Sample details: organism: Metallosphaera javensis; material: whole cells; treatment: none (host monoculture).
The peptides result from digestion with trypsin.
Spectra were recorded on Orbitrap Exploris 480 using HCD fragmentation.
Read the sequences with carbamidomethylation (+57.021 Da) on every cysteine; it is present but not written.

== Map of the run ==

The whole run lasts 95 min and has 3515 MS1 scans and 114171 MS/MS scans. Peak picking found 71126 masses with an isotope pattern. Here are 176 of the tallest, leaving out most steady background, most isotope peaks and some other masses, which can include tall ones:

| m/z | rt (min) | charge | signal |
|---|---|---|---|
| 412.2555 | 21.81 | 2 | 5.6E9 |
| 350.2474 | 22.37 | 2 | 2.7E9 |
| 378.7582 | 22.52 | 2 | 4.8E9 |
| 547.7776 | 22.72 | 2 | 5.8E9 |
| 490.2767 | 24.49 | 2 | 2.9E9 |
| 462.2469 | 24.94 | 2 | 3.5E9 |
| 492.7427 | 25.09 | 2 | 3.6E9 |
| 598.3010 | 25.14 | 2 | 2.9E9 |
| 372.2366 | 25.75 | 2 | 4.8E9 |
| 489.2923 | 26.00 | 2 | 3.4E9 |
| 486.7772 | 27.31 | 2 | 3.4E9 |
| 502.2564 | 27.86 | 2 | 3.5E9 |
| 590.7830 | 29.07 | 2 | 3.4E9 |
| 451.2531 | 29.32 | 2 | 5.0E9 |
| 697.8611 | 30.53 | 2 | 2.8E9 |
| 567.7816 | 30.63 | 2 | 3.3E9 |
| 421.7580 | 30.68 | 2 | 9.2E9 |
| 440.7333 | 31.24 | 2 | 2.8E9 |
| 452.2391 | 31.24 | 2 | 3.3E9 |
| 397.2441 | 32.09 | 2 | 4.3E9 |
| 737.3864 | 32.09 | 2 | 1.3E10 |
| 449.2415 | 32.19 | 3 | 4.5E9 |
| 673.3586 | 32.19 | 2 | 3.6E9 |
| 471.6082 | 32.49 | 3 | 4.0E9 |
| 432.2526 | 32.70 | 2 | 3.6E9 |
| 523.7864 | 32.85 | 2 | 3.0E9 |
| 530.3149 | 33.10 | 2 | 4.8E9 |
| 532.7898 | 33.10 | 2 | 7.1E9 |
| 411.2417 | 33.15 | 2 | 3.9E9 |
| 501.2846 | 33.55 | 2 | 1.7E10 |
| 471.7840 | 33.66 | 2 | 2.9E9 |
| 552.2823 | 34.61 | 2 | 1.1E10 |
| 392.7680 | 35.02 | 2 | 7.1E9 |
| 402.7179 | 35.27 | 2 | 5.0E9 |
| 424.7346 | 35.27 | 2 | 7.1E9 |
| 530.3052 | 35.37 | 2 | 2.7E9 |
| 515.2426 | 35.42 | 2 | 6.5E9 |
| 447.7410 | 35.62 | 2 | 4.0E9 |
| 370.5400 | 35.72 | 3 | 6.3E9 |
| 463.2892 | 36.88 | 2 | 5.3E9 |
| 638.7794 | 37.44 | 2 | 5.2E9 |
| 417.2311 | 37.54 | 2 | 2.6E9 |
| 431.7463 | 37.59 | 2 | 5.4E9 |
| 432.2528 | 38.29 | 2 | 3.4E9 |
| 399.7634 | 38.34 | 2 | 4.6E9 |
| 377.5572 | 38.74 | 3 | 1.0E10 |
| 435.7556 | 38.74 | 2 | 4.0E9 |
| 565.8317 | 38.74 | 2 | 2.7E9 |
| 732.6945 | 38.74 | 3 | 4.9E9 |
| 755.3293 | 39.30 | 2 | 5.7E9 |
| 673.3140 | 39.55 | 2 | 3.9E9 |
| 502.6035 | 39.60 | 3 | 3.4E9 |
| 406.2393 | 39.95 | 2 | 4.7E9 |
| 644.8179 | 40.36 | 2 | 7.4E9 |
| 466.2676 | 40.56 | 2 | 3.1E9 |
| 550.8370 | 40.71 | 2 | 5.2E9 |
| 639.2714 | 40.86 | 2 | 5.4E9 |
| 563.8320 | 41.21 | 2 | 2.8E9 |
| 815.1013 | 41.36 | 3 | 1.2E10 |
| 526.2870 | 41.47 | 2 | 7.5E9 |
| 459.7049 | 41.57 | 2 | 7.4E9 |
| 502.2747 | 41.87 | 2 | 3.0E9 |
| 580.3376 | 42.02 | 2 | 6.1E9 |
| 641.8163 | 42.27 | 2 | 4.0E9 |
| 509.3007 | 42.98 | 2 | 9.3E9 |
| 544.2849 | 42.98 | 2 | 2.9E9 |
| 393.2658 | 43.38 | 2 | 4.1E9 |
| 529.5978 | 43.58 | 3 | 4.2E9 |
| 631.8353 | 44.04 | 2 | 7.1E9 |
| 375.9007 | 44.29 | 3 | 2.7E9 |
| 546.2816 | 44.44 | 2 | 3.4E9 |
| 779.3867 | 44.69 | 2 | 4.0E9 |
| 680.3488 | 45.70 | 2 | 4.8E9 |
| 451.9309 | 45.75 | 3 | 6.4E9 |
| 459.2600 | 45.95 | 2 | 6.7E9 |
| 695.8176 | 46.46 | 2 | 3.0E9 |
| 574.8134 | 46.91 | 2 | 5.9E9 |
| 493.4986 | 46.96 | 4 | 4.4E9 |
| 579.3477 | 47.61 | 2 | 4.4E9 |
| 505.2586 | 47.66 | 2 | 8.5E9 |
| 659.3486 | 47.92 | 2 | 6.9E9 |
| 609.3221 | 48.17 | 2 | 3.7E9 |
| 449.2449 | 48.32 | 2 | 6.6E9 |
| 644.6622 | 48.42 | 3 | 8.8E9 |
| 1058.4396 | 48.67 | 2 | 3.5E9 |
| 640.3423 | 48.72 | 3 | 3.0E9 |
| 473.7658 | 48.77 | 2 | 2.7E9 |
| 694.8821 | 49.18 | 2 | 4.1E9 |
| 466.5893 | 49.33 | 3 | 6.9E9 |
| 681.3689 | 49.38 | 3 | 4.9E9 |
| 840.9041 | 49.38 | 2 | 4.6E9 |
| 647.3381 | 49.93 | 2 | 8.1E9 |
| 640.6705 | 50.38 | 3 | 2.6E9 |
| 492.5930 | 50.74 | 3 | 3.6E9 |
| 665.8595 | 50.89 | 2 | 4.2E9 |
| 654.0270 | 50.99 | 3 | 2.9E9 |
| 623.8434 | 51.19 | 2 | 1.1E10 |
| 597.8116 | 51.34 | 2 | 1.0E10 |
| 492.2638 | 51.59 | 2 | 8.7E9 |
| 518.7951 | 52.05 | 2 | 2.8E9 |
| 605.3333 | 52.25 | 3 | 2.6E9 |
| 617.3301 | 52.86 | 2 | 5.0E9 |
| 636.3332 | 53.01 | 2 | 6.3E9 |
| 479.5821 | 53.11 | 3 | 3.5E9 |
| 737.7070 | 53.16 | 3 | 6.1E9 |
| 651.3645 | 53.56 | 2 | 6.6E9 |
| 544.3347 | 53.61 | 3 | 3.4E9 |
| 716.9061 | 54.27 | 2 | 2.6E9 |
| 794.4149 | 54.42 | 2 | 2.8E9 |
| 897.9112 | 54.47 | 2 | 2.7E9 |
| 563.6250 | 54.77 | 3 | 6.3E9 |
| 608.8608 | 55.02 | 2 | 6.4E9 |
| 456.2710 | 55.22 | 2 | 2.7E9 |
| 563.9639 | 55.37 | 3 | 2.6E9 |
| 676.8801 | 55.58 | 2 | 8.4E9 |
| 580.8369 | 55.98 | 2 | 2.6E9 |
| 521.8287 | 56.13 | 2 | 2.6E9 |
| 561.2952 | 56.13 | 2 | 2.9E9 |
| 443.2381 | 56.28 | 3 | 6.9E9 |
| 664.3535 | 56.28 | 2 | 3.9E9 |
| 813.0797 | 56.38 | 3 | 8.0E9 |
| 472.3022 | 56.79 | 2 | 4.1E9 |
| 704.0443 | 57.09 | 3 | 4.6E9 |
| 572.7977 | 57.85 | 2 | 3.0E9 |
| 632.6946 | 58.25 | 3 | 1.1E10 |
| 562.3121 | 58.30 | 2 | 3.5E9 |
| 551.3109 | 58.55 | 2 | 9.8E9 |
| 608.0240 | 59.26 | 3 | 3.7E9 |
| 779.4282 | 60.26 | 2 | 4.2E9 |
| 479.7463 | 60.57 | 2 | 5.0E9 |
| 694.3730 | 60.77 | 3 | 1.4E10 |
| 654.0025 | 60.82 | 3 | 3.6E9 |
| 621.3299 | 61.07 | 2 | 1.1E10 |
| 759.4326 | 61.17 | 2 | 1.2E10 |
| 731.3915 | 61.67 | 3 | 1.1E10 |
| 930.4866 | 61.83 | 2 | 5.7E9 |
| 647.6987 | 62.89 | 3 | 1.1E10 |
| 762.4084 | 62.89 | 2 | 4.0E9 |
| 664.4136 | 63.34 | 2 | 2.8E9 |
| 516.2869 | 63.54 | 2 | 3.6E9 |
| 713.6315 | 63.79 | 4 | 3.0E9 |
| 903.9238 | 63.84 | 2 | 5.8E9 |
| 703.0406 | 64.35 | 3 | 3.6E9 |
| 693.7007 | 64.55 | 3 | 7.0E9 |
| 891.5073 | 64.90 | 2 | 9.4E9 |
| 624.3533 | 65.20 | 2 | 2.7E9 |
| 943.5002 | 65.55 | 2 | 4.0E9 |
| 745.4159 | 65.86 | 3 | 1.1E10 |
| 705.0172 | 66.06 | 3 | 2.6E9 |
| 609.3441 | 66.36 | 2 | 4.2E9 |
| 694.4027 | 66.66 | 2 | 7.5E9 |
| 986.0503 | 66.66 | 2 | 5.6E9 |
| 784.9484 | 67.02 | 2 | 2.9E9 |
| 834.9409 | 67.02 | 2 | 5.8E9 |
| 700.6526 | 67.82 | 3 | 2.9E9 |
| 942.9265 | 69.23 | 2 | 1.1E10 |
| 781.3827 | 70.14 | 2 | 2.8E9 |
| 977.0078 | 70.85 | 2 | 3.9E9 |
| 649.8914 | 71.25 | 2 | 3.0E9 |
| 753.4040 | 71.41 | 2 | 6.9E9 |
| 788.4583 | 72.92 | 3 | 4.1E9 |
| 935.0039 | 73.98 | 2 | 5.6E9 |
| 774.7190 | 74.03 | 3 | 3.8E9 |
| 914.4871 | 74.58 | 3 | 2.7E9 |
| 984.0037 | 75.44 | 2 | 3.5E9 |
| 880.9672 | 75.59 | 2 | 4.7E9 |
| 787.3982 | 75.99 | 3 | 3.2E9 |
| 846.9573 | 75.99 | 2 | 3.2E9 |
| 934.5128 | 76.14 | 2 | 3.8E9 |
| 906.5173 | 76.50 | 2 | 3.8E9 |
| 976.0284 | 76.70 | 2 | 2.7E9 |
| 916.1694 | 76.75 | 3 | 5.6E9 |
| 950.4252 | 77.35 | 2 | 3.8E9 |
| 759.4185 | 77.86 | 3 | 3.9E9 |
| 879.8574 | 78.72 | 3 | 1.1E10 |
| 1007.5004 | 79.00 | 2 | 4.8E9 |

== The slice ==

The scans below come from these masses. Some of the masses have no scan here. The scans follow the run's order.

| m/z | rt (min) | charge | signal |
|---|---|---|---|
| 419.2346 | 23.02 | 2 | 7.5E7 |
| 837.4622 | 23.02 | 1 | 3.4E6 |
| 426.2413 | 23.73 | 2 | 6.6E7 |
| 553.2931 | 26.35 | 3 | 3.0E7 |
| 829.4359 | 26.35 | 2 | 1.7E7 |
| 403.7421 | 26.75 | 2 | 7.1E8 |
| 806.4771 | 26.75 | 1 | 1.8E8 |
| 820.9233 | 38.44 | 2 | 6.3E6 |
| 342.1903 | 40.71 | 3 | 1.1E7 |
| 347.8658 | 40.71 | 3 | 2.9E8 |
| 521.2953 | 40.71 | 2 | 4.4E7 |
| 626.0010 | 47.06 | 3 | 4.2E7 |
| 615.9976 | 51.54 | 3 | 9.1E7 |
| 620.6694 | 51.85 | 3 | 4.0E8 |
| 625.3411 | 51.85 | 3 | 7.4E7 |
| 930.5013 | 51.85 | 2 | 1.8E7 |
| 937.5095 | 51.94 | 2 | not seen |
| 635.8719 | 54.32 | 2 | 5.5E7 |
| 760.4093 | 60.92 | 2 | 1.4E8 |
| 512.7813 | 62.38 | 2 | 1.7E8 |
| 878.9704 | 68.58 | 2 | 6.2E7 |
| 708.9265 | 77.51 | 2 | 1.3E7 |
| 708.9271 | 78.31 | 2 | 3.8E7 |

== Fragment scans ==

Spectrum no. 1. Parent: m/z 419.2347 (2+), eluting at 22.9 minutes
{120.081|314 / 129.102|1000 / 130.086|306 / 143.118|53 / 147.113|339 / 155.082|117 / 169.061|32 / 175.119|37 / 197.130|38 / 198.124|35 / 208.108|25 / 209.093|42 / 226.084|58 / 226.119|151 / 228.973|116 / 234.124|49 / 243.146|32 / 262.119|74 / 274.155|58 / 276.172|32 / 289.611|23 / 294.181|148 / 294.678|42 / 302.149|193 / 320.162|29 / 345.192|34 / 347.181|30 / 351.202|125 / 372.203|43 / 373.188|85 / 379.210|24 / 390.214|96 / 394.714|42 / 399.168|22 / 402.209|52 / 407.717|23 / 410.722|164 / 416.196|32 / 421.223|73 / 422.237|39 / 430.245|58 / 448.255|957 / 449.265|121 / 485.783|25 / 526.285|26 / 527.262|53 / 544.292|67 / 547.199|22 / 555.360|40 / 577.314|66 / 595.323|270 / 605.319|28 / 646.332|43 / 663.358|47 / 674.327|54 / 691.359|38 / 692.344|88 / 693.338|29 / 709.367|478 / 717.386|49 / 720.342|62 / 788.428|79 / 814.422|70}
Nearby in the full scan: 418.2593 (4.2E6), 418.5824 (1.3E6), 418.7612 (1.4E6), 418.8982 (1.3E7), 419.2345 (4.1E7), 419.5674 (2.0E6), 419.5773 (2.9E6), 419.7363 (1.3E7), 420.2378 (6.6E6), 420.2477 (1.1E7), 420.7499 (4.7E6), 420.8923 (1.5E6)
Potential peptides: {"KNFPGFK": "very high, 99%"}
Fragment matches: 147.113 y1 +K; 294.181 y2 +F; 351.202 y3 +G; 448.255 y4 +P; 595.323 y5 +F; 709.367 y6 +N; 243.146 b2 +KN; 390.214 b3 +F; 544.292 b5 +PG; 691.359 b6 +F; 129.102 y1-H2O; 130.086 y1-NH3; 276.172 y2-H2O; 430.245 y4-H2O; 692.344 y6-NH3; 226.119 b2-NH3; 372.203 b3-H2O; 373.188 b3-NH3; 527.262 b5-NH3; 674.327 b6-NH3; 663.358 a6; 410.722 prec-NH3++; 155.082 int(PG); 234.124 int(NF-CO); 262.119 int(NF); 302.149 int(FPG); 416.196 int(NFPG); 120.081 imm. F

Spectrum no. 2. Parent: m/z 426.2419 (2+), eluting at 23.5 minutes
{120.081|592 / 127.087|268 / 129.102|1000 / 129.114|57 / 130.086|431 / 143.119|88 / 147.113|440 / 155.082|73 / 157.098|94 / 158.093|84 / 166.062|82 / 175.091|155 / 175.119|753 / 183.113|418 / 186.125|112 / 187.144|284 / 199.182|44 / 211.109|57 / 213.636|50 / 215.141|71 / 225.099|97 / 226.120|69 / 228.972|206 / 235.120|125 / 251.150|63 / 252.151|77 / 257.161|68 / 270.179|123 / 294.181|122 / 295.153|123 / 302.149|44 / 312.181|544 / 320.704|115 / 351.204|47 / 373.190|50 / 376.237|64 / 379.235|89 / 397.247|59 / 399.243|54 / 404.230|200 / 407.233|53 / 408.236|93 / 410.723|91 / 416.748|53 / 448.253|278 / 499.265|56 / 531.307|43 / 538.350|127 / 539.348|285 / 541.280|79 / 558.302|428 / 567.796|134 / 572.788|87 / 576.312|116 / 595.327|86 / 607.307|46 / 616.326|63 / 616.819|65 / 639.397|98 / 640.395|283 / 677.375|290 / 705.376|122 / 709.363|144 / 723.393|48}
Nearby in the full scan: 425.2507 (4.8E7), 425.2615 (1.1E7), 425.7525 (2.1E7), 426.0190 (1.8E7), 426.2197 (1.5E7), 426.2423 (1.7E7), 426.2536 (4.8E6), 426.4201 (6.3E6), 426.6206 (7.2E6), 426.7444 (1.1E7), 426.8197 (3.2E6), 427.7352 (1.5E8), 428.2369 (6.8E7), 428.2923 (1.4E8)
Relative to scan 1, this peptide measures about 14.01 Da heavier. Recurring here: that scan's y1, y2, y3, y4, y5 and y6. Shifted by that mass: that scan's b2 to 257.161, b3 to 404.230, b5 to 558.302, b6 to 705.376.
Potential peptides: {"K(me)NFPGFK": "high, 90%"}
Fragment matches: 147.113 y1 +K; 294.181 y2 +F; 351.204 y3 +G; 448.253 y4 +P; 595.327 y5 +F; 709.363 y6 +N; 257.161 b2 +K(me)N; 404.230 b3 +F; 558.302 b5 +PG; 705.376 b6 +F; 129.102 y1-H2O; 130.086 y1-NH3; 541.280 b5-NH3; 376.237 a3; 677.375 a6; 302.149 int(FPG); 120.081 imm. F

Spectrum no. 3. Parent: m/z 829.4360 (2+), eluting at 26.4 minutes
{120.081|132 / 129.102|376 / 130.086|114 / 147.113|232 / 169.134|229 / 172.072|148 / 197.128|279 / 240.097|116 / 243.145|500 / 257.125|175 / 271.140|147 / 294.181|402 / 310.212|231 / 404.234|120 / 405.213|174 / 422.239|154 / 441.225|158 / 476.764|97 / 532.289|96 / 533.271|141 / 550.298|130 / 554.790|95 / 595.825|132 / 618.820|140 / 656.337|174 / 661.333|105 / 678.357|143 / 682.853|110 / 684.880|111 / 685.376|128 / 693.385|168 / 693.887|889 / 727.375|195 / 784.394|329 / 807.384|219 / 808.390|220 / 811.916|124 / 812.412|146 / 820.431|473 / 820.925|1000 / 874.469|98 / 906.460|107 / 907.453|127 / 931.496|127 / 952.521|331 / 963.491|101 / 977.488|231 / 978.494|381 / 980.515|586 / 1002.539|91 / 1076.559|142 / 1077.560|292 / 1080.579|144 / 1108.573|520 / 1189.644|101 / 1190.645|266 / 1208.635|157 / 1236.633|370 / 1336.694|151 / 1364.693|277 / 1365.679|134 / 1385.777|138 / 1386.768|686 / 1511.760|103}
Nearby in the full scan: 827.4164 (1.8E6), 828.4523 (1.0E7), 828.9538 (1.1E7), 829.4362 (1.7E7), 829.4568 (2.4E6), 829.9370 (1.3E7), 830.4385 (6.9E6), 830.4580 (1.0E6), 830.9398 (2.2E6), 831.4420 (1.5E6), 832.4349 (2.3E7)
Potential peptides: {"QLREEAGPVQQQFK": "very high, 99%"}
Fragment matches: 147.113 y1 +K; 294.181 y2 +F; 422.239 y3 +Q; 550.298 y4 +Q; 678.357 y5 +Q; 874.469 y7 +PV; 931.496 y8 +G; 1002.539 y9 +A; 656.337 b5; 727.375 b6 +A; 784.394 b7 +G; 441.225 b8++ +P; 980.515 b9 +V; 1108.573 b10 +Q; 554.790 b10++; 1236.633 b11 +Q; 618.820 b11++; 1364.693 b12 +Q; 682.853 b12++; 1511.760 b13 +F; 129.102 y1-H2O; 130.086 y1-NH3; 405.213 y3-NH3; 532.289 y4-H2O; 533.271 y4-NH3; 661.333 y5-NH3; 963.491 b9-NH3; 952.521 a9; 1080.579 a10; 1208.635 a11; 1336.694 a12; 820.431 prec-H2O++; 820.925 prec-NH3++; 169.134 int(PV-CO); 197.128 int(PV); 257.125 int(QQ); 120.081 imm. F
Probably co-isolated: GGGVPVLVAVHQNHSGK, charge 2, m/z 828.45; its peaks: 172.072 b3; 271.140 b4; 807.384 y7; 906.460 y8; 977.488 y9; 1076.559 y10; 1189.644 y11

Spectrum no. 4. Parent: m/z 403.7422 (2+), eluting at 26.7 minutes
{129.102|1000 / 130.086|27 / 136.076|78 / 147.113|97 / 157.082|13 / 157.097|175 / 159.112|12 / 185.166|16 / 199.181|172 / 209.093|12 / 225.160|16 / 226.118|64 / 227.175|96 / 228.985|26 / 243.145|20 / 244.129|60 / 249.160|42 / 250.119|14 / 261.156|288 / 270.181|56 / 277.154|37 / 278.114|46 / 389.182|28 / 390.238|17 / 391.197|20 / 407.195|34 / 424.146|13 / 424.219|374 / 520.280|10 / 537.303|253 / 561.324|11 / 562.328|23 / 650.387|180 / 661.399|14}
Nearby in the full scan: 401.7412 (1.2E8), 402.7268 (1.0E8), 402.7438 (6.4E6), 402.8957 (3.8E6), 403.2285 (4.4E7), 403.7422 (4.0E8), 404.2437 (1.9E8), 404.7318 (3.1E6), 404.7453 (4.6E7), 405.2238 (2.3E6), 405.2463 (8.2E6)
Potential peptides: {"GVIIYNK": "high, 90%"}
Fragment matches: 147.113 y1 +K; 261.156 y2 +N; 424.219 y3 +Y; 537.303 y4 +I; 650.387 y5 +I; 157.097 b2 +GV; 270.181 b3 +I; 130.086 y1-NH3; 243.145 y2-H2O; 244.129 y2-NH3; 407.195 y3-NH3; 520.280 y4-NH3; 129.102 a2; 199.181 int(II-CO); 227.175 int(II); 249.160 int(IY-CO); 250.119 int(YN-CO); 277.154 int(IY); 278.114 int(YN); 390.238 int(IIY); 391.197 int(IYN); 136.076 imm. Y

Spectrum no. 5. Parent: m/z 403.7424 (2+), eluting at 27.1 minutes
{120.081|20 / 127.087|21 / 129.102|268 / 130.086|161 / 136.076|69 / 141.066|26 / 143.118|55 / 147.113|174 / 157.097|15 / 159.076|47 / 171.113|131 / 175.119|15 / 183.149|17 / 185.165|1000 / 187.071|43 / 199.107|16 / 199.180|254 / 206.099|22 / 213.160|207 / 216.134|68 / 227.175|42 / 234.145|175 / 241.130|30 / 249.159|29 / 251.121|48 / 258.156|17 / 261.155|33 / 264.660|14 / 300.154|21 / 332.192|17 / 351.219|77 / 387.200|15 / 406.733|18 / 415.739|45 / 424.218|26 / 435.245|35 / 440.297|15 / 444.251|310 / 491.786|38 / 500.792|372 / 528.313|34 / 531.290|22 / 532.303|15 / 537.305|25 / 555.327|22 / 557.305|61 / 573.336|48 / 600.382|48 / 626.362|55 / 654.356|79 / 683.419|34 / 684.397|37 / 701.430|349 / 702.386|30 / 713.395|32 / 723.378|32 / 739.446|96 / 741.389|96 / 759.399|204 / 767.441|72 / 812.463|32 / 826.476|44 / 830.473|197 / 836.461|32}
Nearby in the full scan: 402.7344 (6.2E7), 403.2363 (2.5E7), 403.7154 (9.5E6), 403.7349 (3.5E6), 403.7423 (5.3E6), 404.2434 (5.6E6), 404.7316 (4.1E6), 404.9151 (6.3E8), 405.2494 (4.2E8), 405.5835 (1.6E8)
The same precursor as scan 4 and at about the same time. Recurring here: that scan's b2, y1, y2, y3 and y4.
Potential peptides: {"GVIIYNK": "moderate, 75%"}
Fragment matches: 147.113 y1 +K; 261.155 y2 +N; 424.218 y3 +Y; 537.305 y4 +I; 157.097 b2 +GV; 130.086 y1-NH3; 528.313 b5-H2O; 129.102 a2; 136.076 imm. Y

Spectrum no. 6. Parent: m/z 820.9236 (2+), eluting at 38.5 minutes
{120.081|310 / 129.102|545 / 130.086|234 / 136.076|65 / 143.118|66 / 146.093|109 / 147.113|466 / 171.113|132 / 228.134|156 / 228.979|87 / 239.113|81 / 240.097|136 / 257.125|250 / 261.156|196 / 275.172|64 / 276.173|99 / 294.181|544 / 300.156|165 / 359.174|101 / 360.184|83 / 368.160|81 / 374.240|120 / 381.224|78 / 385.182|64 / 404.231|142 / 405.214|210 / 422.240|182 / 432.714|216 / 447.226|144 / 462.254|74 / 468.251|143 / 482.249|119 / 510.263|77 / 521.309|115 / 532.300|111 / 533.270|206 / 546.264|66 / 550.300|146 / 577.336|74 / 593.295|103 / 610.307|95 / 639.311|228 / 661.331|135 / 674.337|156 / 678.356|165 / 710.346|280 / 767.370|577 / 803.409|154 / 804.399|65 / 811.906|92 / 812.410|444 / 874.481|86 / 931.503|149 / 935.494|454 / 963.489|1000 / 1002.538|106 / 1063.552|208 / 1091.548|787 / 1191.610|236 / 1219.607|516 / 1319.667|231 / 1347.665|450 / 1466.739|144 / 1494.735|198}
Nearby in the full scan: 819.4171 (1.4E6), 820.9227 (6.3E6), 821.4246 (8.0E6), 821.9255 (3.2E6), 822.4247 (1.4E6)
Compared with scan 3, the neutral mass is about 17.02 Da lighter. Shared peaks include scan 3's y1, y2, y3, y4, y5, y7, y8 and y9. Moved by the same mass, divided by the ion's charge: scan 3's b5 to 639.311, b6 to 710.346, b7 to 767.370, b8++ to 432.714, b9 to 963.489.
Potential peptides: {"(pyro)-QLREEAGPVQQQFK": "very high, 99%"}
Fragment matches: 147.113 y1 +K; 294.181 y2 +F; 422.240 y3 +Q; 550.300 y4 +Q; 678.356 y5 +Q; 874.481 y7 +PV; 931.503 y8 +G; 1002.538 y9 +A; 381.224 b3 +(pyro)-QLR; 510.263 b4 +E; 639.311 b5 +E; 710.346 b6 +A; 767.370 b7 +G; 432.714 b8++ +P; 963.489 b9 +V; 482.249 b9++; 1091.548 b10 +Q; 1219.607 b11 +Q; 610.307 b11++; 1347.665 b12 +Q; 674.337 b12++; 1494.735 b13 +F; 129.102 y1-H2O; 130.086 y1-NH3; 276.173 y2-H2O; 404.231 y3-H2O; 405.214 y3-NH3; 533.270 y4-NH3; 661.331 y5-NH3; 935.494 a9; 1063.552 a10; 1191.610 a11; 1319.667 a12; 1466.739 a13; 812.410 prec-NH3++; 228.134 int(VQ); 257.125 int(QQ); 385.182 int(QQQ); 120.081 imm. F

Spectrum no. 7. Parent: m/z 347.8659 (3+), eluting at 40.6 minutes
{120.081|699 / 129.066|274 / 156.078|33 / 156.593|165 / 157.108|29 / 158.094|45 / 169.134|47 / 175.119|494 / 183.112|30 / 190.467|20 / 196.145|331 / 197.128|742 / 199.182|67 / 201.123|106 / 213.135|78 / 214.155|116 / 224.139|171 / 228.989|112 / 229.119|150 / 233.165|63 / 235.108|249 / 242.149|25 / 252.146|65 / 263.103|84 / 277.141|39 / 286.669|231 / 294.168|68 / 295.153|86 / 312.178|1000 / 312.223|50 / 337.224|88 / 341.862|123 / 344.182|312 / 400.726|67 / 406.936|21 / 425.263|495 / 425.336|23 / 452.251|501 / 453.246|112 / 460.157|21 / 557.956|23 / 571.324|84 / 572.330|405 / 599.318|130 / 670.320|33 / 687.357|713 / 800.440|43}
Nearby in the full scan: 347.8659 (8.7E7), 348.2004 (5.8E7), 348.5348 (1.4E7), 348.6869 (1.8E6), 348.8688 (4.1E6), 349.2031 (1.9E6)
Potential peptides: {"QIIDFIHR": "very high, 99%"}
Fragment matches: 175.119 y1 +R; 312.178 y2 +H; 156.593 y2++; 425.263 y3 +I; 213.135 y3++; 572.330 y4 +F; 286.669 y4++; 687.357 y5 +D; 344.182 y5++; 800.440 y6 +I; 400.726 y6++; 242.149 b2 +QI; 157.108 y1-H2O; 158.094 y1-NH3; 294.168 y2-H2O; 295.153 y2-NH3; 224.139 b2-H2O; 337.224 b3-H2O; 452.251 b4-H2O; 599.318 b5-H2O; 214.155 a2; 341.862 prec-H2O+++; 201.123 int(ID-CO); 229.119 int(ID); 235.108 int(DF-CO); 263.103 int(DF); 120.081 imm. F

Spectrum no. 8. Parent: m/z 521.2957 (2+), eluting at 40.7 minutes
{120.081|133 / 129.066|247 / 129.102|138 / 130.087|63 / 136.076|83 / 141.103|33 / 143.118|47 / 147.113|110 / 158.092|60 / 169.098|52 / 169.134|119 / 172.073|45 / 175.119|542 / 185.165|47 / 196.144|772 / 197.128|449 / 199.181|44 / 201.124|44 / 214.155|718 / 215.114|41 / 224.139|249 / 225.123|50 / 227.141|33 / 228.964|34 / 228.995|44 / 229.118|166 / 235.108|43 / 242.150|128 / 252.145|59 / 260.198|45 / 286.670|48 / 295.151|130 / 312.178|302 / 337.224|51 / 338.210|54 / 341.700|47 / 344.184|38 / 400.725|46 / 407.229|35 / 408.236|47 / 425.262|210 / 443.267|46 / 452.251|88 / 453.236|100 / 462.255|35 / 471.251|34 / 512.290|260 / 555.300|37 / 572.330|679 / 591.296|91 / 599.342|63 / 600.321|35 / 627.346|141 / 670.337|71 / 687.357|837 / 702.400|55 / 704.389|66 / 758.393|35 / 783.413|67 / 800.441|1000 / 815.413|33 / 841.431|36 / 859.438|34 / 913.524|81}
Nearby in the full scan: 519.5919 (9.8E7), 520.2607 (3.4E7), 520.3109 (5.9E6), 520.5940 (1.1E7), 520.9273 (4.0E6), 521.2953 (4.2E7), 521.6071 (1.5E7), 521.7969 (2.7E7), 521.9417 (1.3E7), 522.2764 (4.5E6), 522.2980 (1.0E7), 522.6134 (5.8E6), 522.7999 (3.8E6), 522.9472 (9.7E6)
The same neutral mass as scan 7, at another charge and at about the same time. Shared peaks include that scan's y2, y3, y4, y4++, y5, y5++, y6 and y6++.
Potential peptides: {"QIIDFIHR": "very high, 99%"}
Fragment matches: 175.119 y1 +R; 312.178 y2 +H; 425.262 y3 +I; 572.330 y4 +F; 286.670 y4++; 687.357 y5 +D; 344.184 y5++; 800.441 y6 +I; 400.725 y6++; 913.524 y7 +I; 242.150 b2 +QI; 158.092 y1-NH3; 295.151 y2-NH3; 408.236 y3-NH3; 555.300 y4-NH3; 783.413 y6-NH3; 224.139 b2-H2O; 225.123 b2-NH3; 337.224 b3-H2O; 338.210 b3-NH3; 452.251 b4-H2O; 453.236 b4-NH3; 214.155 a2; 512.290 prec-H2O++; 201.124 int(ID-CO); 229.118 int(ID); 120.081 imm. F

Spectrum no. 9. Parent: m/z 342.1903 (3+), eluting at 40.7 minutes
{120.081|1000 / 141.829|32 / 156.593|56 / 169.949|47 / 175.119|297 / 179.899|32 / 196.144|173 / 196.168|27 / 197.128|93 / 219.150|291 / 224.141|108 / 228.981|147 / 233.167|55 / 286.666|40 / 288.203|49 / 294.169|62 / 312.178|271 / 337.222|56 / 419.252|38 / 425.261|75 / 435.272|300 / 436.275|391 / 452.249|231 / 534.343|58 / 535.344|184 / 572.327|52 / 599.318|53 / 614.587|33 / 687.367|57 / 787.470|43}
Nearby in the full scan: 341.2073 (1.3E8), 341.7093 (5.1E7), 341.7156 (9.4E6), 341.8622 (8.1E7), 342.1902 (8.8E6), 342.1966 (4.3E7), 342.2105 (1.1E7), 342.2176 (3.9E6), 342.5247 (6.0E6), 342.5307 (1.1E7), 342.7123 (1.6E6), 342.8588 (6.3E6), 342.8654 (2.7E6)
Relative to scan 7, this peptide measures about 17.03 Da lighter. Recurring here: that scan's y1, y2, y2++, y3, y4, y4++ and y5.
Potential peptides: {"(pyro)-QIIDFIHR": "very high, 99%"}
Fragment matches: 175.119 y1 +R; 312.178 y2 +H; 156.593 y2++; 425.261 y3 +I; 572.327 y4 +F; 286.666 y4++; 687.367 y5 +D; 294.169 y2-H2O; 197.128 a2; 120.081 imm. F

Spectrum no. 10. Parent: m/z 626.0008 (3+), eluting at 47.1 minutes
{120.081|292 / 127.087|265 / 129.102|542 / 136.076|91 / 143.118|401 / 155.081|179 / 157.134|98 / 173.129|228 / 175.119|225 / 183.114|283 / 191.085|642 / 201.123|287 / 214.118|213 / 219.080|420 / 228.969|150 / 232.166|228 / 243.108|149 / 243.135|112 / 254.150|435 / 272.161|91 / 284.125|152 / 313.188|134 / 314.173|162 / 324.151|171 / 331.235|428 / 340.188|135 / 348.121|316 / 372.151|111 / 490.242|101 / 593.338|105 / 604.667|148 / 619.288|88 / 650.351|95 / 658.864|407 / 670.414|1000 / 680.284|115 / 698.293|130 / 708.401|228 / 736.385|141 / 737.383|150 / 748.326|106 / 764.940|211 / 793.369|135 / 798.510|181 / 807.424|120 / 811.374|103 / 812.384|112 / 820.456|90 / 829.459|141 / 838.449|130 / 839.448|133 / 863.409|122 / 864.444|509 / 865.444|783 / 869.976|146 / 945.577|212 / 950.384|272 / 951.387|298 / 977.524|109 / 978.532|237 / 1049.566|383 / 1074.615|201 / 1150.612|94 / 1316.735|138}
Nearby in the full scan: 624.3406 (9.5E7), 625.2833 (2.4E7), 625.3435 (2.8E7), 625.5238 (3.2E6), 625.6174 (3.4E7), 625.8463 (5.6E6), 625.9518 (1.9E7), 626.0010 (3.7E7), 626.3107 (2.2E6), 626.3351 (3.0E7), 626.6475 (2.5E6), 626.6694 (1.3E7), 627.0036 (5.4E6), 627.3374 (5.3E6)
Potential peptides: {"M(ox)AELVNQEFKPLEVK(me)A": "high, 85%"}
Fragment matches: 232.166 y2 +K(me)A; 331.235 y3 +V; 670.414 y6 +PLE; 798.510 y7 +K; 945.577 y8 +F; 1074.615 y9 +E; 1316.735 y11 +NQ; 658.864 y11++; 708.401 y12++ +V; 764.940 y13++ +L; 829.459 y14++ +E; 219.080 b2 +M(ox)A; 348.121 b3 +E; 593.338 y10-NH3++; 650.351 y11-NH3++; 820.456 y14-H2O++; 155.081 b2-CH4SO; 284.125 b3-CH4SO; 191.085 a2; 604.667 prec-CH4SO+++; 314.173 int(AEL); 340.188 int(PLE); 372.151 int(NQE); 120.081 imm. F

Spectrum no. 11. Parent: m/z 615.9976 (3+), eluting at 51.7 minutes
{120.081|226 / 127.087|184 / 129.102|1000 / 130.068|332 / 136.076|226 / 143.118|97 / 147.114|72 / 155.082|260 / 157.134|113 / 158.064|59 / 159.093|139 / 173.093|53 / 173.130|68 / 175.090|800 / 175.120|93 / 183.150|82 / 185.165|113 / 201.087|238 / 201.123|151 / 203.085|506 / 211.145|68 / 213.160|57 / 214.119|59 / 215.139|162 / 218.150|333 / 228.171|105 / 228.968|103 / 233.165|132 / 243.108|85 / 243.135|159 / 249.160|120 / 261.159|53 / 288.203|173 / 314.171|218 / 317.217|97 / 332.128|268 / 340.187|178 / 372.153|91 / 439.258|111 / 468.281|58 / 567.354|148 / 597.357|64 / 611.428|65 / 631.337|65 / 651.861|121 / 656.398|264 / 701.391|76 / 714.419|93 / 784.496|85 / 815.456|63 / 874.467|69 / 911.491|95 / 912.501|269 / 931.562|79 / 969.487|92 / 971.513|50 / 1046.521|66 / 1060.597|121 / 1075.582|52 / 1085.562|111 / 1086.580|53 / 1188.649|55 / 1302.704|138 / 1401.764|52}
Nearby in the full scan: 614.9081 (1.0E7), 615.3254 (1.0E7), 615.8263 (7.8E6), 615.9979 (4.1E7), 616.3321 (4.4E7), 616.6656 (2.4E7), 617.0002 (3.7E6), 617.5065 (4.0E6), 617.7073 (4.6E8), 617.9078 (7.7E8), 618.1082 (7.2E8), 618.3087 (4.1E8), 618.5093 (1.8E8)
Potential peptides: {"MAELVNQEFKPLEVKA": "very high, 99%"}
Fragment matches: 218.150 y2 +KA; 317.217 y3 +V; 656.398 y6 +PLE; 784.496 y7 +K; 931.562 y8 +F; 1060.597 y9 +E; 1302.704 y11 +NQ; 651.861 y11++; 1401.764 y12 +V; 701.391 y12++; 203.085 b2 +MA; 332.128 b3 +E; 201.123 y2-NH3; 175.090 a2; 314.171 int(AEL); 340.187 int(PLE); 372.153 int(NQE); 439.258 int(PLEV); 468.281 int(KPLE); 567.354 int(PLEVK); 120.081 imm. F

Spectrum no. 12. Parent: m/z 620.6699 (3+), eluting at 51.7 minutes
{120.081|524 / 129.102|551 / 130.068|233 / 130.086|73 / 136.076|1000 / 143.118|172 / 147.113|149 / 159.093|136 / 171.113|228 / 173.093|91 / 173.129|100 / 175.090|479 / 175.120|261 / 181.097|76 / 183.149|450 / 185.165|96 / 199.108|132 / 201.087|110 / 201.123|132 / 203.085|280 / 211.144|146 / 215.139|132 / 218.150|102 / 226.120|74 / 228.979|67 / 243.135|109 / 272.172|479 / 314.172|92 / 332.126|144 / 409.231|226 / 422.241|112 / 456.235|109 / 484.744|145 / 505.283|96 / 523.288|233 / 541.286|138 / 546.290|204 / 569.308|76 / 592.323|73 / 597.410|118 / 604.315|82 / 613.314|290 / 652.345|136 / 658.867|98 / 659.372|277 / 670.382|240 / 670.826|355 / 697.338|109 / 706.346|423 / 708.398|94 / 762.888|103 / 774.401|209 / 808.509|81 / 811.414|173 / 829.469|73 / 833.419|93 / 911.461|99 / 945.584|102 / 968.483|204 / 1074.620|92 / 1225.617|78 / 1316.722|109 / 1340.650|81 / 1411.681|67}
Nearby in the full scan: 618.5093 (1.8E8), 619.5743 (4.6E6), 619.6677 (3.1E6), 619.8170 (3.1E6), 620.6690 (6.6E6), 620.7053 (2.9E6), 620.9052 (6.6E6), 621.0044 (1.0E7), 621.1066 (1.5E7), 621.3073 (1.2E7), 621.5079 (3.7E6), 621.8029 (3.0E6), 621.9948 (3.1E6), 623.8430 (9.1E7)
Potential peptides: {"MAELVNQEFK(me)PLEVKA": "very low, 25%", "MAELVNQEFKPLE(me)VKA": "very low, 10%"}
Fragment matches for the leading candidate: 218.150 y2 +KA; 945.584 y8; 1074.620 y9 +E; 1316.722 y11 +NQ; 658.867 y11++; 708.398 y12++ +V; 829.469 y14++ +EL; 203.085 b2 +MA; 332.126 b3 +E; 201.123 y2-NH3; 175.090 a2; 120.081 imm. F

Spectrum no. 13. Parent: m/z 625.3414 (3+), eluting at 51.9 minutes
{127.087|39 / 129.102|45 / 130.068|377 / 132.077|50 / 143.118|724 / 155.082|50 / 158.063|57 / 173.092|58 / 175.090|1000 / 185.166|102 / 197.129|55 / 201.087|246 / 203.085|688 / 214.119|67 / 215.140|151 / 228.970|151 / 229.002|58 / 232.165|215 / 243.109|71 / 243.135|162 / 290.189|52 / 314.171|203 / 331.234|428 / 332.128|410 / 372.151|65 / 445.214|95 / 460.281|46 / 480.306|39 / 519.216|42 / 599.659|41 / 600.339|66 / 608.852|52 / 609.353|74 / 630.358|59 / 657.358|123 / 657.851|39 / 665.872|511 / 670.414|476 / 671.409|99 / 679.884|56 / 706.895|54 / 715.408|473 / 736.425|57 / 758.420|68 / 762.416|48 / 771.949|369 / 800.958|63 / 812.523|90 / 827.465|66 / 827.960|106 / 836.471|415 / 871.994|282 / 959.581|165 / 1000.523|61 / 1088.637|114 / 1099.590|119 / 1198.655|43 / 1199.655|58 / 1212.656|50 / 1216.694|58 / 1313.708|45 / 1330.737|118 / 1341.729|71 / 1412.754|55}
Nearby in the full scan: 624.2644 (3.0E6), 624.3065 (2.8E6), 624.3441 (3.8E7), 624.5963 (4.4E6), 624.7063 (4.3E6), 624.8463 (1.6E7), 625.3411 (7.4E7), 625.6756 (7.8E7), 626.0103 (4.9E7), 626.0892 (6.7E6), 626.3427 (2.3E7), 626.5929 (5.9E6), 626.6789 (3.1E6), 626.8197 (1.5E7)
Against scan 10, the neutral mass is about 1.98 Da lighter. Recurring here: scan 10's y2, y3 and y6.
Potential peptides: {"MAELVNQEFK(me)PLEVK(me)A": "high, 90%"}
Fragment matches: 232.165 y2 +K(me)A; 331.234 y3 +V; 460.281 y4 +E; 670.414 y6 +PL; 812.523 y7 +K(me); 480.306 y8++ +F; 1088.637 y9 +E; 1216.694 y10 +Q; 608.852 y10++; 1330.737 y11 +N; 665.872 y11++; 715.408 y12++ +V; 771.949 y13++ +L; 836.471 y14++ +E; 871.994 y15++ +A; 203.085 b2 +MA; 332.128 b3 +E; 445.214 b4 +L; 215.140 y2-NH3; 600.339 y10-NH3++; 1313.708 y11-NH3; 657.358 y11-NH3++; 706.895 y12-NH3++; 827.465 y14-H2O++; 827.960 y14-NH3++; 175.090 a2; 173.092 int(AE-CO); 201.087 int(AE); 214.119 int(VN); 243.109 int(NQ); 243.135 int(EL); 290.189 int(FK(me)); 314.171 int(AEL); 372.151 int(NQE); 609.353 y10++ isotope

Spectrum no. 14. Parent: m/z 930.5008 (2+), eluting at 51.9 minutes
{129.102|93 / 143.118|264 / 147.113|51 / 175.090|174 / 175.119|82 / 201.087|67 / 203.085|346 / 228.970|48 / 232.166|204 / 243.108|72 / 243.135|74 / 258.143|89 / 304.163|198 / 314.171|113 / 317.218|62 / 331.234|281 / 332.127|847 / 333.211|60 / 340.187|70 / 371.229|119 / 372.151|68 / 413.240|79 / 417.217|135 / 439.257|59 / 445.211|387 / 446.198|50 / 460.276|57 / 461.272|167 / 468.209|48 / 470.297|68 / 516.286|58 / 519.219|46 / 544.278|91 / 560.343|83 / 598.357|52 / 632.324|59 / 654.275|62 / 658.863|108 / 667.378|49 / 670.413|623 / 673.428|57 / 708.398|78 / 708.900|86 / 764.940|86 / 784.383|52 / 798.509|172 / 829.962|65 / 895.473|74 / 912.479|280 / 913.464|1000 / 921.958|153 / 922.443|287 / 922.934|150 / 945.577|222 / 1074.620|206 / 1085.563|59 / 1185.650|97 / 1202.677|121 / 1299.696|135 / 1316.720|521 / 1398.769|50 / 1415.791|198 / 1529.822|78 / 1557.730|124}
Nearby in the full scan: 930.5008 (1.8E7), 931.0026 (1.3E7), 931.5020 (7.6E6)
Compared with scan 13, this peptide measures about 14.02 Da lighter. Shared peaks include that scan's b2, b3, b4, y2, y3, y4 and y6. Moved by the same mass, divided by the ion's charge: scan 13's y7 to 798.509, y9 to 1074.620, y10 to 1202.677, y11 to 1316.720, y11++ to 658.863.
Potential peptides: {"MAELVNQEFKPLEVK(me)A": "high, 85%"}
Fragment matches: 232.166 y2 +K(me)A; 331.234 y3 +V; 460.276 y4 +E; 670.413 y6 +PL; 798.509 y7 +K; 945.577 y8 +F; 1074.620 y9 +E; 1202.677 y10 +Q; 1316.720 y11 +N; 658.863 y11++; 1415.791 y12 +V; 708.398 y12++; 764.940 y13++ +L; 203.085 b2 +MA; 332.127 b3 +E; 445.211 b4 +L; 544.278 b5 +V; 1185.650 y10-NH3; 1299.696 y11-NH3; 1398.769 y12-NH3; 175.090 a2; 417.217 a4; 516.286 a5; 201.087 int(AE); 243.108 int(NQ); 243.135 int(EL); 314.171 int(AEL); 340.187 int(PLE); 371.229 int(EVK(me)); 372.151 int(NQE); 413.240 int(AELV); 439.257 int(PLEV); 519.219 int(NQEF); 708.900 y12++ isotope

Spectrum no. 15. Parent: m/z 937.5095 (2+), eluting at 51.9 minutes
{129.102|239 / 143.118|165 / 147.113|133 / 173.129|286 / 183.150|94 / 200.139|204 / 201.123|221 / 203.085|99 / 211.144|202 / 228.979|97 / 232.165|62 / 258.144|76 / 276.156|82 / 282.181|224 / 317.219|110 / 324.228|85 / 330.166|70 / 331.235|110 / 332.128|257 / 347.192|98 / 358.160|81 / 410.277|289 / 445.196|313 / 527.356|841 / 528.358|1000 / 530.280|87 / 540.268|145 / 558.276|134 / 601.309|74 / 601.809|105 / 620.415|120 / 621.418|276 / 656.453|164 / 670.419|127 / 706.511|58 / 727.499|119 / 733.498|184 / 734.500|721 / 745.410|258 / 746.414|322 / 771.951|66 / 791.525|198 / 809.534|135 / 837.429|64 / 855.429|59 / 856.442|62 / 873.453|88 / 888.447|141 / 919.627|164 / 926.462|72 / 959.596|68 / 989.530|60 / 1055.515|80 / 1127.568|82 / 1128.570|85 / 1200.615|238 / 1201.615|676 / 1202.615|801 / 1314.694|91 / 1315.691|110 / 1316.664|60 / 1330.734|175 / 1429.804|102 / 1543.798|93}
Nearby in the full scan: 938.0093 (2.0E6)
Potential peptides: {"MAELVNQEFK(me)PLEVK(me)A": "very low, 35%"}
Fragment matches: 232.165 y2 +K(me)A; 331.235 y3 +V; 670.419 y6 +PLE; 959.596 y8 +FK(me); 1330.734 y11 +NQE; 1429.804 y12 +V; 771.951 y13++ +L; 203.085 b2 +MA; 332.128 b3 +E; 1543.798 b13

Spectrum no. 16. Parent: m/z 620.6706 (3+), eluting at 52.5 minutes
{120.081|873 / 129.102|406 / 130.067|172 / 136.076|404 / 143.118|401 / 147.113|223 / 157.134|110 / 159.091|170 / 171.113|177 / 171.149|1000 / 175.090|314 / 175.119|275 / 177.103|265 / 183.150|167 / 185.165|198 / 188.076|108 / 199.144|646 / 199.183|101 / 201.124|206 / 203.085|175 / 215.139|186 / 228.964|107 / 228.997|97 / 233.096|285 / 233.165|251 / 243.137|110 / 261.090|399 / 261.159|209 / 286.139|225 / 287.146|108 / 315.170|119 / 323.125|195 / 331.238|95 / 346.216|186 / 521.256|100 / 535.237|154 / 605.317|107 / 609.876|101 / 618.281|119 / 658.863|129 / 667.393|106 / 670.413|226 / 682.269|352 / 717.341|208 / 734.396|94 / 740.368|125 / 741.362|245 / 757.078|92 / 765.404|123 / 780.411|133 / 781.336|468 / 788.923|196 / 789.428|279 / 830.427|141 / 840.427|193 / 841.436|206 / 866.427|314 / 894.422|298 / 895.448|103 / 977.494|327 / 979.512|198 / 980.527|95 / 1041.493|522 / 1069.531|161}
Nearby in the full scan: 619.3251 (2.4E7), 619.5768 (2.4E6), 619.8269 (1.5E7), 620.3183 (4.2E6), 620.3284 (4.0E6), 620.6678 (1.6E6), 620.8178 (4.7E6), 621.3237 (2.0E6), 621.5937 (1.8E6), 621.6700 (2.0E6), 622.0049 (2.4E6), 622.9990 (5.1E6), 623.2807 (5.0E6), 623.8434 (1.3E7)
Potential peptides: {"MAELVNQEFKPLEVK(me)A": "very low, 30%"}
Fragment matches: 331.238 y3 +VK(me)A; 670.413 y6 +PLE; 658.863 y11++; 203.085 b2 +MA; 215.139 y2-NH3; 175.090 a2; 120.081 imm. F

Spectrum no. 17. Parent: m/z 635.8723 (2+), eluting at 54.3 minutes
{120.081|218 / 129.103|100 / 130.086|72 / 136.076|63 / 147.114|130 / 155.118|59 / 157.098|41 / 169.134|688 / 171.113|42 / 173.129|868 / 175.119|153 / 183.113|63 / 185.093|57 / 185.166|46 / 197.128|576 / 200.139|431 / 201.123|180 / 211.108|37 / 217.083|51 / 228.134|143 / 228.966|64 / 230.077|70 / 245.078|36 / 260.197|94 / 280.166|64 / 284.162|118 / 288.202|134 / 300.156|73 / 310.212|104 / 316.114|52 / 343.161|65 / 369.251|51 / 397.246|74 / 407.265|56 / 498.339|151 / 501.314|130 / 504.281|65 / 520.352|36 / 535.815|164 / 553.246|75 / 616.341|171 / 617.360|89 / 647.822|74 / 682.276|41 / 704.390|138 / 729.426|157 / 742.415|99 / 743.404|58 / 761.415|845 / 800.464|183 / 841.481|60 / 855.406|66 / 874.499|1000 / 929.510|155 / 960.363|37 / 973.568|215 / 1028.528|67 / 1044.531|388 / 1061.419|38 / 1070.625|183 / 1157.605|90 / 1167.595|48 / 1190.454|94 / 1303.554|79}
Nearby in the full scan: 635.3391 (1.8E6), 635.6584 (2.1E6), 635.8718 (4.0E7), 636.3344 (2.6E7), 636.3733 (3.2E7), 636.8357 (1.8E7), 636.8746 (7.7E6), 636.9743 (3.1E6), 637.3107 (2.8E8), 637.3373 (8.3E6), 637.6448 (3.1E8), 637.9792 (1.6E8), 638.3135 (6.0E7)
Potential peptides: {"VSPLIGSLSEIR": "very high, 99%"}
Fragment matches: 175.119 y1 +R; 288.202 y2 +I; 504.281 y4 +SE; 617.360 y5 +L; 704.390 y6 +S; 761.415 y7 +G; 874.499 y8 +I; 284.162 b3 +VSP; 397.246 b4 +L; 743.404 y7-H2O; 369.251 a4

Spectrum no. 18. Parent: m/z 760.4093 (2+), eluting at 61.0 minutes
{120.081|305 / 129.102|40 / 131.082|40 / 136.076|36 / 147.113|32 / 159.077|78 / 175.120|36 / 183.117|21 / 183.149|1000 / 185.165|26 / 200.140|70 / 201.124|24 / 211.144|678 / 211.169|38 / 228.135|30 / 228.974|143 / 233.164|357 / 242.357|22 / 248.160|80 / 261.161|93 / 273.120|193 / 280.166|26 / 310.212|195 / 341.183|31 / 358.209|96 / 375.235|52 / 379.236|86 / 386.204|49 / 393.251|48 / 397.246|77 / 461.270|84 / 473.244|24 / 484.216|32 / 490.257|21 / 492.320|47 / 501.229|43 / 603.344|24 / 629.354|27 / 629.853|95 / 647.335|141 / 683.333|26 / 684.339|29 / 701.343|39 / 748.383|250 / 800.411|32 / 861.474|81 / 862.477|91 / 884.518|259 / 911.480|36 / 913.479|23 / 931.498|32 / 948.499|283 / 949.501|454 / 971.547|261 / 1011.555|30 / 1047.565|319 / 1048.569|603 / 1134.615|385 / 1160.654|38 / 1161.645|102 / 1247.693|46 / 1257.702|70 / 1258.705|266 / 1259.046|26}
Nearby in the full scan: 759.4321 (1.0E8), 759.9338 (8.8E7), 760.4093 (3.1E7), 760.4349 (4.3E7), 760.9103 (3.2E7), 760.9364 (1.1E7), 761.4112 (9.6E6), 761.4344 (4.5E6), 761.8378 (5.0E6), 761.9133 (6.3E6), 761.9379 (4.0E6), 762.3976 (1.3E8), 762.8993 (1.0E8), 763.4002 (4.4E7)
Potential peptides: {"SANIYSPAILDSIR": "very high, 99%"}
Fragment matches: 175.120 y1 +R; 375.235 y3 +SI; 490.257 y4 +D; 603.344 y5 +L; 884.518 y8 +PAI; 971.547 y9 +S; 1134.615 y10 +Y; 1247.693 y11 +I; 159.077 b2 +SA; 273.120 b3 +N; 386.204 b4 +I; 358.209 y3-NH3; 473.244 y4-NH3; 131.082 a2; 136.076 imm. Y
Probably co-isolated: FIPIVSITGENVTK, charge 2, m/z 759.43; its peaks: 147.113 y1; 248.160 y2; 261.161 b2; 461.270 y4; 647.335 y6; 748.383 y7; 948.499 y9; 1047.565 y10; 1160.654 y11; 1257.702 y12

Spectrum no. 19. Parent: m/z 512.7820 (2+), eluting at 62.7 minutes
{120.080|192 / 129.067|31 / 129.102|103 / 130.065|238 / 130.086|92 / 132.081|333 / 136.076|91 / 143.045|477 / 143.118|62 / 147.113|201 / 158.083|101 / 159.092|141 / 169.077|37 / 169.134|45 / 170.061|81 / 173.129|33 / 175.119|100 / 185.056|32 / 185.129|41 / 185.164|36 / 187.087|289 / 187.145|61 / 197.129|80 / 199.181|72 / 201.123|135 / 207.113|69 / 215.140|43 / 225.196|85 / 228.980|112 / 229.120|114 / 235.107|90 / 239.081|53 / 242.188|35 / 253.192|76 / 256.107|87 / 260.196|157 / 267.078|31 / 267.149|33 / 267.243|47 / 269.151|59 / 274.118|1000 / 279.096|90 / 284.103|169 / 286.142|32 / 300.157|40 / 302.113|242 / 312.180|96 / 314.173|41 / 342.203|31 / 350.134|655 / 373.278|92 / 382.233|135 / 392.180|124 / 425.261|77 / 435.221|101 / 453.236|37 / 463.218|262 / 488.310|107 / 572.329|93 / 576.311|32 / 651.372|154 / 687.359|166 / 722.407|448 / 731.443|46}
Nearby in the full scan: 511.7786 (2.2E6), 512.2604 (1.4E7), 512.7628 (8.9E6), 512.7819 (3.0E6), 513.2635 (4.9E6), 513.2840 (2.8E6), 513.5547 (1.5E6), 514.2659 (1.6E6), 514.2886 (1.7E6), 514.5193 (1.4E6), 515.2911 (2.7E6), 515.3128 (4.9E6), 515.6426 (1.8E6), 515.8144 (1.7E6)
The same neutral mass as scan 9, at another charge, but 22 min later. The peaks in common include that scan's y1, y2, y3, y4 and y5.
Potential peptides: {"(pyro)-QIIDFIHR": "high, 90%"}
Fragment matches: 175.119 y1 +R; 312.180 y2 +H; 425.261 y3 +I; 572.329 y4 +F; 687.359 y5 +D; 453.236 b4; 207.113 b2-H2O; 435.221 b4-H2O; 197.129 a2; 120.080 imm. F

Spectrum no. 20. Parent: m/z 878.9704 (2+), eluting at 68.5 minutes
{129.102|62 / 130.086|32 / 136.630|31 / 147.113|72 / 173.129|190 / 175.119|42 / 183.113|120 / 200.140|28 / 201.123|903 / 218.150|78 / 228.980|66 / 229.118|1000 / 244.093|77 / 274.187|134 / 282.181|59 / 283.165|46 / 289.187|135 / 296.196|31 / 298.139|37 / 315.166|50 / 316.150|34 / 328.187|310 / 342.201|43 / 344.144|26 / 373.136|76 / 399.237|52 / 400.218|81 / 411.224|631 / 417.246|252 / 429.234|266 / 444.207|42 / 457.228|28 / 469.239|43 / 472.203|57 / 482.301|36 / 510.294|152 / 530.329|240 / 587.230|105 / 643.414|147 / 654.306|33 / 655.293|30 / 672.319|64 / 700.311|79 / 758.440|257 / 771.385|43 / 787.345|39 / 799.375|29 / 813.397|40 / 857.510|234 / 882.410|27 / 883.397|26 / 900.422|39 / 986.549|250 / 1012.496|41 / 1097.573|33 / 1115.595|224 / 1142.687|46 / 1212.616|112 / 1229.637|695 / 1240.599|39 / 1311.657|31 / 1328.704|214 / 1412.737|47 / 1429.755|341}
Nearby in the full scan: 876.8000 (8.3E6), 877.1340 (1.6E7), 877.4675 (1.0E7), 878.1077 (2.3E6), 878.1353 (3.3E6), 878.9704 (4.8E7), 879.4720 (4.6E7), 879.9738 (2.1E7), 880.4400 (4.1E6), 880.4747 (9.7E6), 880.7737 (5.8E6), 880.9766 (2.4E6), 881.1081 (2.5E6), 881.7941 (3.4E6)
Potential peptides: {"DLVTVNEEVDIIQAAK": "very high, 99%"}
Fragment matches: 147.113 y1 +K; 218.150 y2 +A; 289.187 y3 +A; 417.246 y4 +Q; 530.329 y5 +I; 643.414 y6 +I; 758.440 y7 +D; 857.510 y8 +V; 986.549 y9 +E; 1115.595 y10 +E; 1229.637 y11 +N; 1328.704 y12 +V; 1429.755 y13 +T; 229.118 b2 +DL; 328.187 b3 +V; 429.234 b4 +T; 771.385 b7 +VNE; 900.422 b8 +E; 129.102 y1-H2O; 130.086 y1-NH3; 200.140 y2-H2O; 399.237 y4-H2O; 400.218 y4-NH3; 1097.573 y10-H2O; 1212.616 y11-NH3; 1412.737 y13-NH3; 411.224 b4-H2O; 510.294 b5-H2O; 883.397 b8-NH3; 201.123 a2; 244.093 int(NE); 315.166 int(TVN); 342.201 int(DII); 344.144 int(EVD); 373.136 int(NEE); 444.207 int(TVNE); 457.228 int(EVDI); 472.203 int(VNEE)

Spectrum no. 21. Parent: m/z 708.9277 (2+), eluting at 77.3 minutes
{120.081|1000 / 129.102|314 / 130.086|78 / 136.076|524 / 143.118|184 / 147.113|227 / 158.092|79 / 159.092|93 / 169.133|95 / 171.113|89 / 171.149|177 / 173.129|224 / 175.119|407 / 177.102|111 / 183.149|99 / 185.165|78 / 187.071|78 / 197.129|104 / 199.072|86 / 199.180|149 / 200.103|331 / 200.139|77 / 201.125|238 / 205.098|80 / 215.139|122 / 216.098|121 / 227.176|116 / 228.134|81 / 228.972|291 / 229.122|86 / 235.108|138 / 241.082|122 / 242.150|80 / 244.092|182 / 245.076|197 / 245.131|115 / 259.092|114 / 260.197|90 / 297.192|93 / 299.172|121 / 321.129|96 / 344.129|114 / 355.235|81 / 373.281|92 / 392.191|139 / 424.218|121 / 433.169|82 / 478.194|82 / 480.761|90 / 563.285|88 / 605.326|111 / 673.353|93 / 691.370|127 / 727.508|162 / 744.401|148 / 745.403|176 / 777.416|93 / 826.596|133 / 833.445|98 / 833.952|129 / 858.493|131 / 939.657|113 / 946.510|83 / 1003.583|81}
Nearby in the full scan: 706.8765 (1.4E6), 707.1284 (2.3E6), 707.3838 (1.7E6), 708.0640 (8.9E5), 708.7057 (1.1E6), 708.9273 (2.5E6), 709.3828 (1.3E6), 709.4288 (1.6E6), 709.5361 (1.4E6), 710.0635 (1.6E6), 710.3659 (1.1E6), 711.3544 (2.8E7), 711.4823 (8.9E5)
Potential peptides: {"AGDYALVGLALLLK": "high, 90%"}
Fragment matches: 147.113 y1 +K; 260.197 y2 +L; 373.281 y3 +L; 727.508 y7; 939.657 y9 +LV; 244.092 b3 +AGD; 478.194 b5 +YA; 129.102 y1-H2O; 130.086 y1-NH3; 216.098 a3; 136.076 imm. Y

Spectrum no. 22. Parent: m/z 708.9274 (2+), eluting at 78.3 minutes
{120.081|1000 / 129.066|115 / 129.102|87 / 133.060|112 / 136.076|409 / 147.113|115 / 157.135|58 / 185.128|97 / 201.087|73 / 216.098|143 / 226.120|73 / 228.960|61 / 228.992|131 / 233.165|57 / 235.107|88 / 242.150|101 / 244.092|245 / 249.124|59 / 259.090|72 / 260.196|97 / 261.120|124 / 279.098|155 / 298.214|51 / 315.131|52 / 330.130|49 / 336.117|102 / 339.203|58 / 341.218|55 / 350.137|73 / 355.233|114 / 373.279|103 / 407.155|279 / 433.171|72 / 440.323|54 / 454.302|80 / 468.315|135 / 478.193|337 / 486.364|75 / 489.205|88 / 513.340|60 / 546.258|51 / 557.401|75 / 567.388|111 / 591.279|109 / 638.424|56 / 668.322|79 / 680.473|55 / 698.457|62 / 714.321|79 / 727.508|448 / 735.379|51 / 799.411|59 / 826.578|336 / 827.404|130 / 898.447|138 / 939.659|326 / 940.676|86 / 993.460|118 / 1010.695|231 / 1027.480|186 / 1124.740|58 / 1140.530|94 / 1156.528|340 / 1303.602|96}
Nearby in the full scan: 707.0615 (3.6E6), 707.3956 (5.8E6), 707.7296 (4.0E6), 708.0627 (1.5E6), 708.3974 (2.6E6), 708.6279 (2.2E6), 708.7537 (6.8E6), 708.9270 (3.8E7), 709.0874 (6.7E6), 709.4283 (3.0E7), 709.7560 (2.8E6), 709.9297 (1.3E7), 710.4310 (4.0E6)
Same precursor as scan 21. Shared peaks include that scan's b3, b5, y1, y2, y3, y7 and y9.
Potential peptides: {"AGDYALVGLALLLK": "very high, 99%"}
Fragment matches: 147.113 y1 +K; 260.196 y2 +L; 373.279 y3 +L; 486.364 y4 +L; 557.401 y5 +A; 727.508 y7 +GL; 826.578 y8 +V; 939.659 y9 +L; 1010.695 y10 +A; 129.066 b2 +AG; 244.092 b3 +D; 407.155 b4 +Y; 478.193 b5 +A; 591.279 b6 +L; 129.102 y1-H2O; 216.098 a3; 242.150 int(GLA); 298.214 int(LAL); 336.117 int(GDY); 341.218 int(ALVG); 350.137 int(DYA); 355.233 int(GLAL); 136.076 imm. Y

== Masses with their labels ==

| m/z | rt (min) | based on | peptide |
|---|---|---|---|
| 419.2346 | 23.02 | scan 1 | KNFPGFK |
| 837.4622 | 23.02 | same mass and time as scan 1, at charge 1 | KNFPGFK |
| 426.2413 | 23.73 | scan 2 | K(me)NFPGFK |
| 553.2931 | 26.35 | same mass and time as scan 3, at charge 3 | QLREEAGPVQQQFK |
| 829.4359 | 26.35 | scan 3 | QLREEAGPVQQQFK |
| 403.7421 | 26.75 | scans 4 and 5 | GVIIYNK |
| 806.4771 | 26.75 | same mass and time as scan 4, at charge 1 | GVIIYNK |
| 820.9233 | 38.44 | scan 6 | (pyro)-QLREEAGPVQQQFK |
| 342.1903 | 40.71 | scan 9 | (pyro)-QIIDFIHR |
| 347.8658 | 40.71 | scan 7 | QIIDFIHR |
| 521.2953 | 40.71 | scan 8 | QIIDFIHR |
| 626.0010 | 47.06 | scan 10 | M(ox)AELVNQEFKPLEVK(me)A |
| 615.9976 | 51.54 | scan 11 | MAELVNQEFKPLEVKA |
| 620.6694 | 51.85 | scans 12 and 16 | MAELVNQEFKPLEVK(me)A (only a guess) |
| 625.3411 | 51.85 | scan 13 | MAELVNQEFK(me)PLEVK(me)A |
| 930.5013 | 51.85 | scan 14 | MAELVNQEFKPLEVK(me)A |
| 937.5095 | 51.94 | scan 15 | MAELVNQEFK(me)PLEVK(me)A (only a guess) |
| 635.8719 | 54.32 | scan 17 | VSPLIGSLSEIR |
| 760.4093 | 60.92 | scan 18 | SANIYSPAILDSIR |
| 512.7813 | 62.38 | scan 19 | (pyro)-QIIDFIHR |
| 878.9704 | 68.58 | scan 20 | DLVTVNEEVDIIQAAK |
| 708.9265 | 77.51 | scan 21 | AGDYALVGLALLLK |
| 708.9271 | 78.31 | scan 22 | AGDYALVGLALLLK |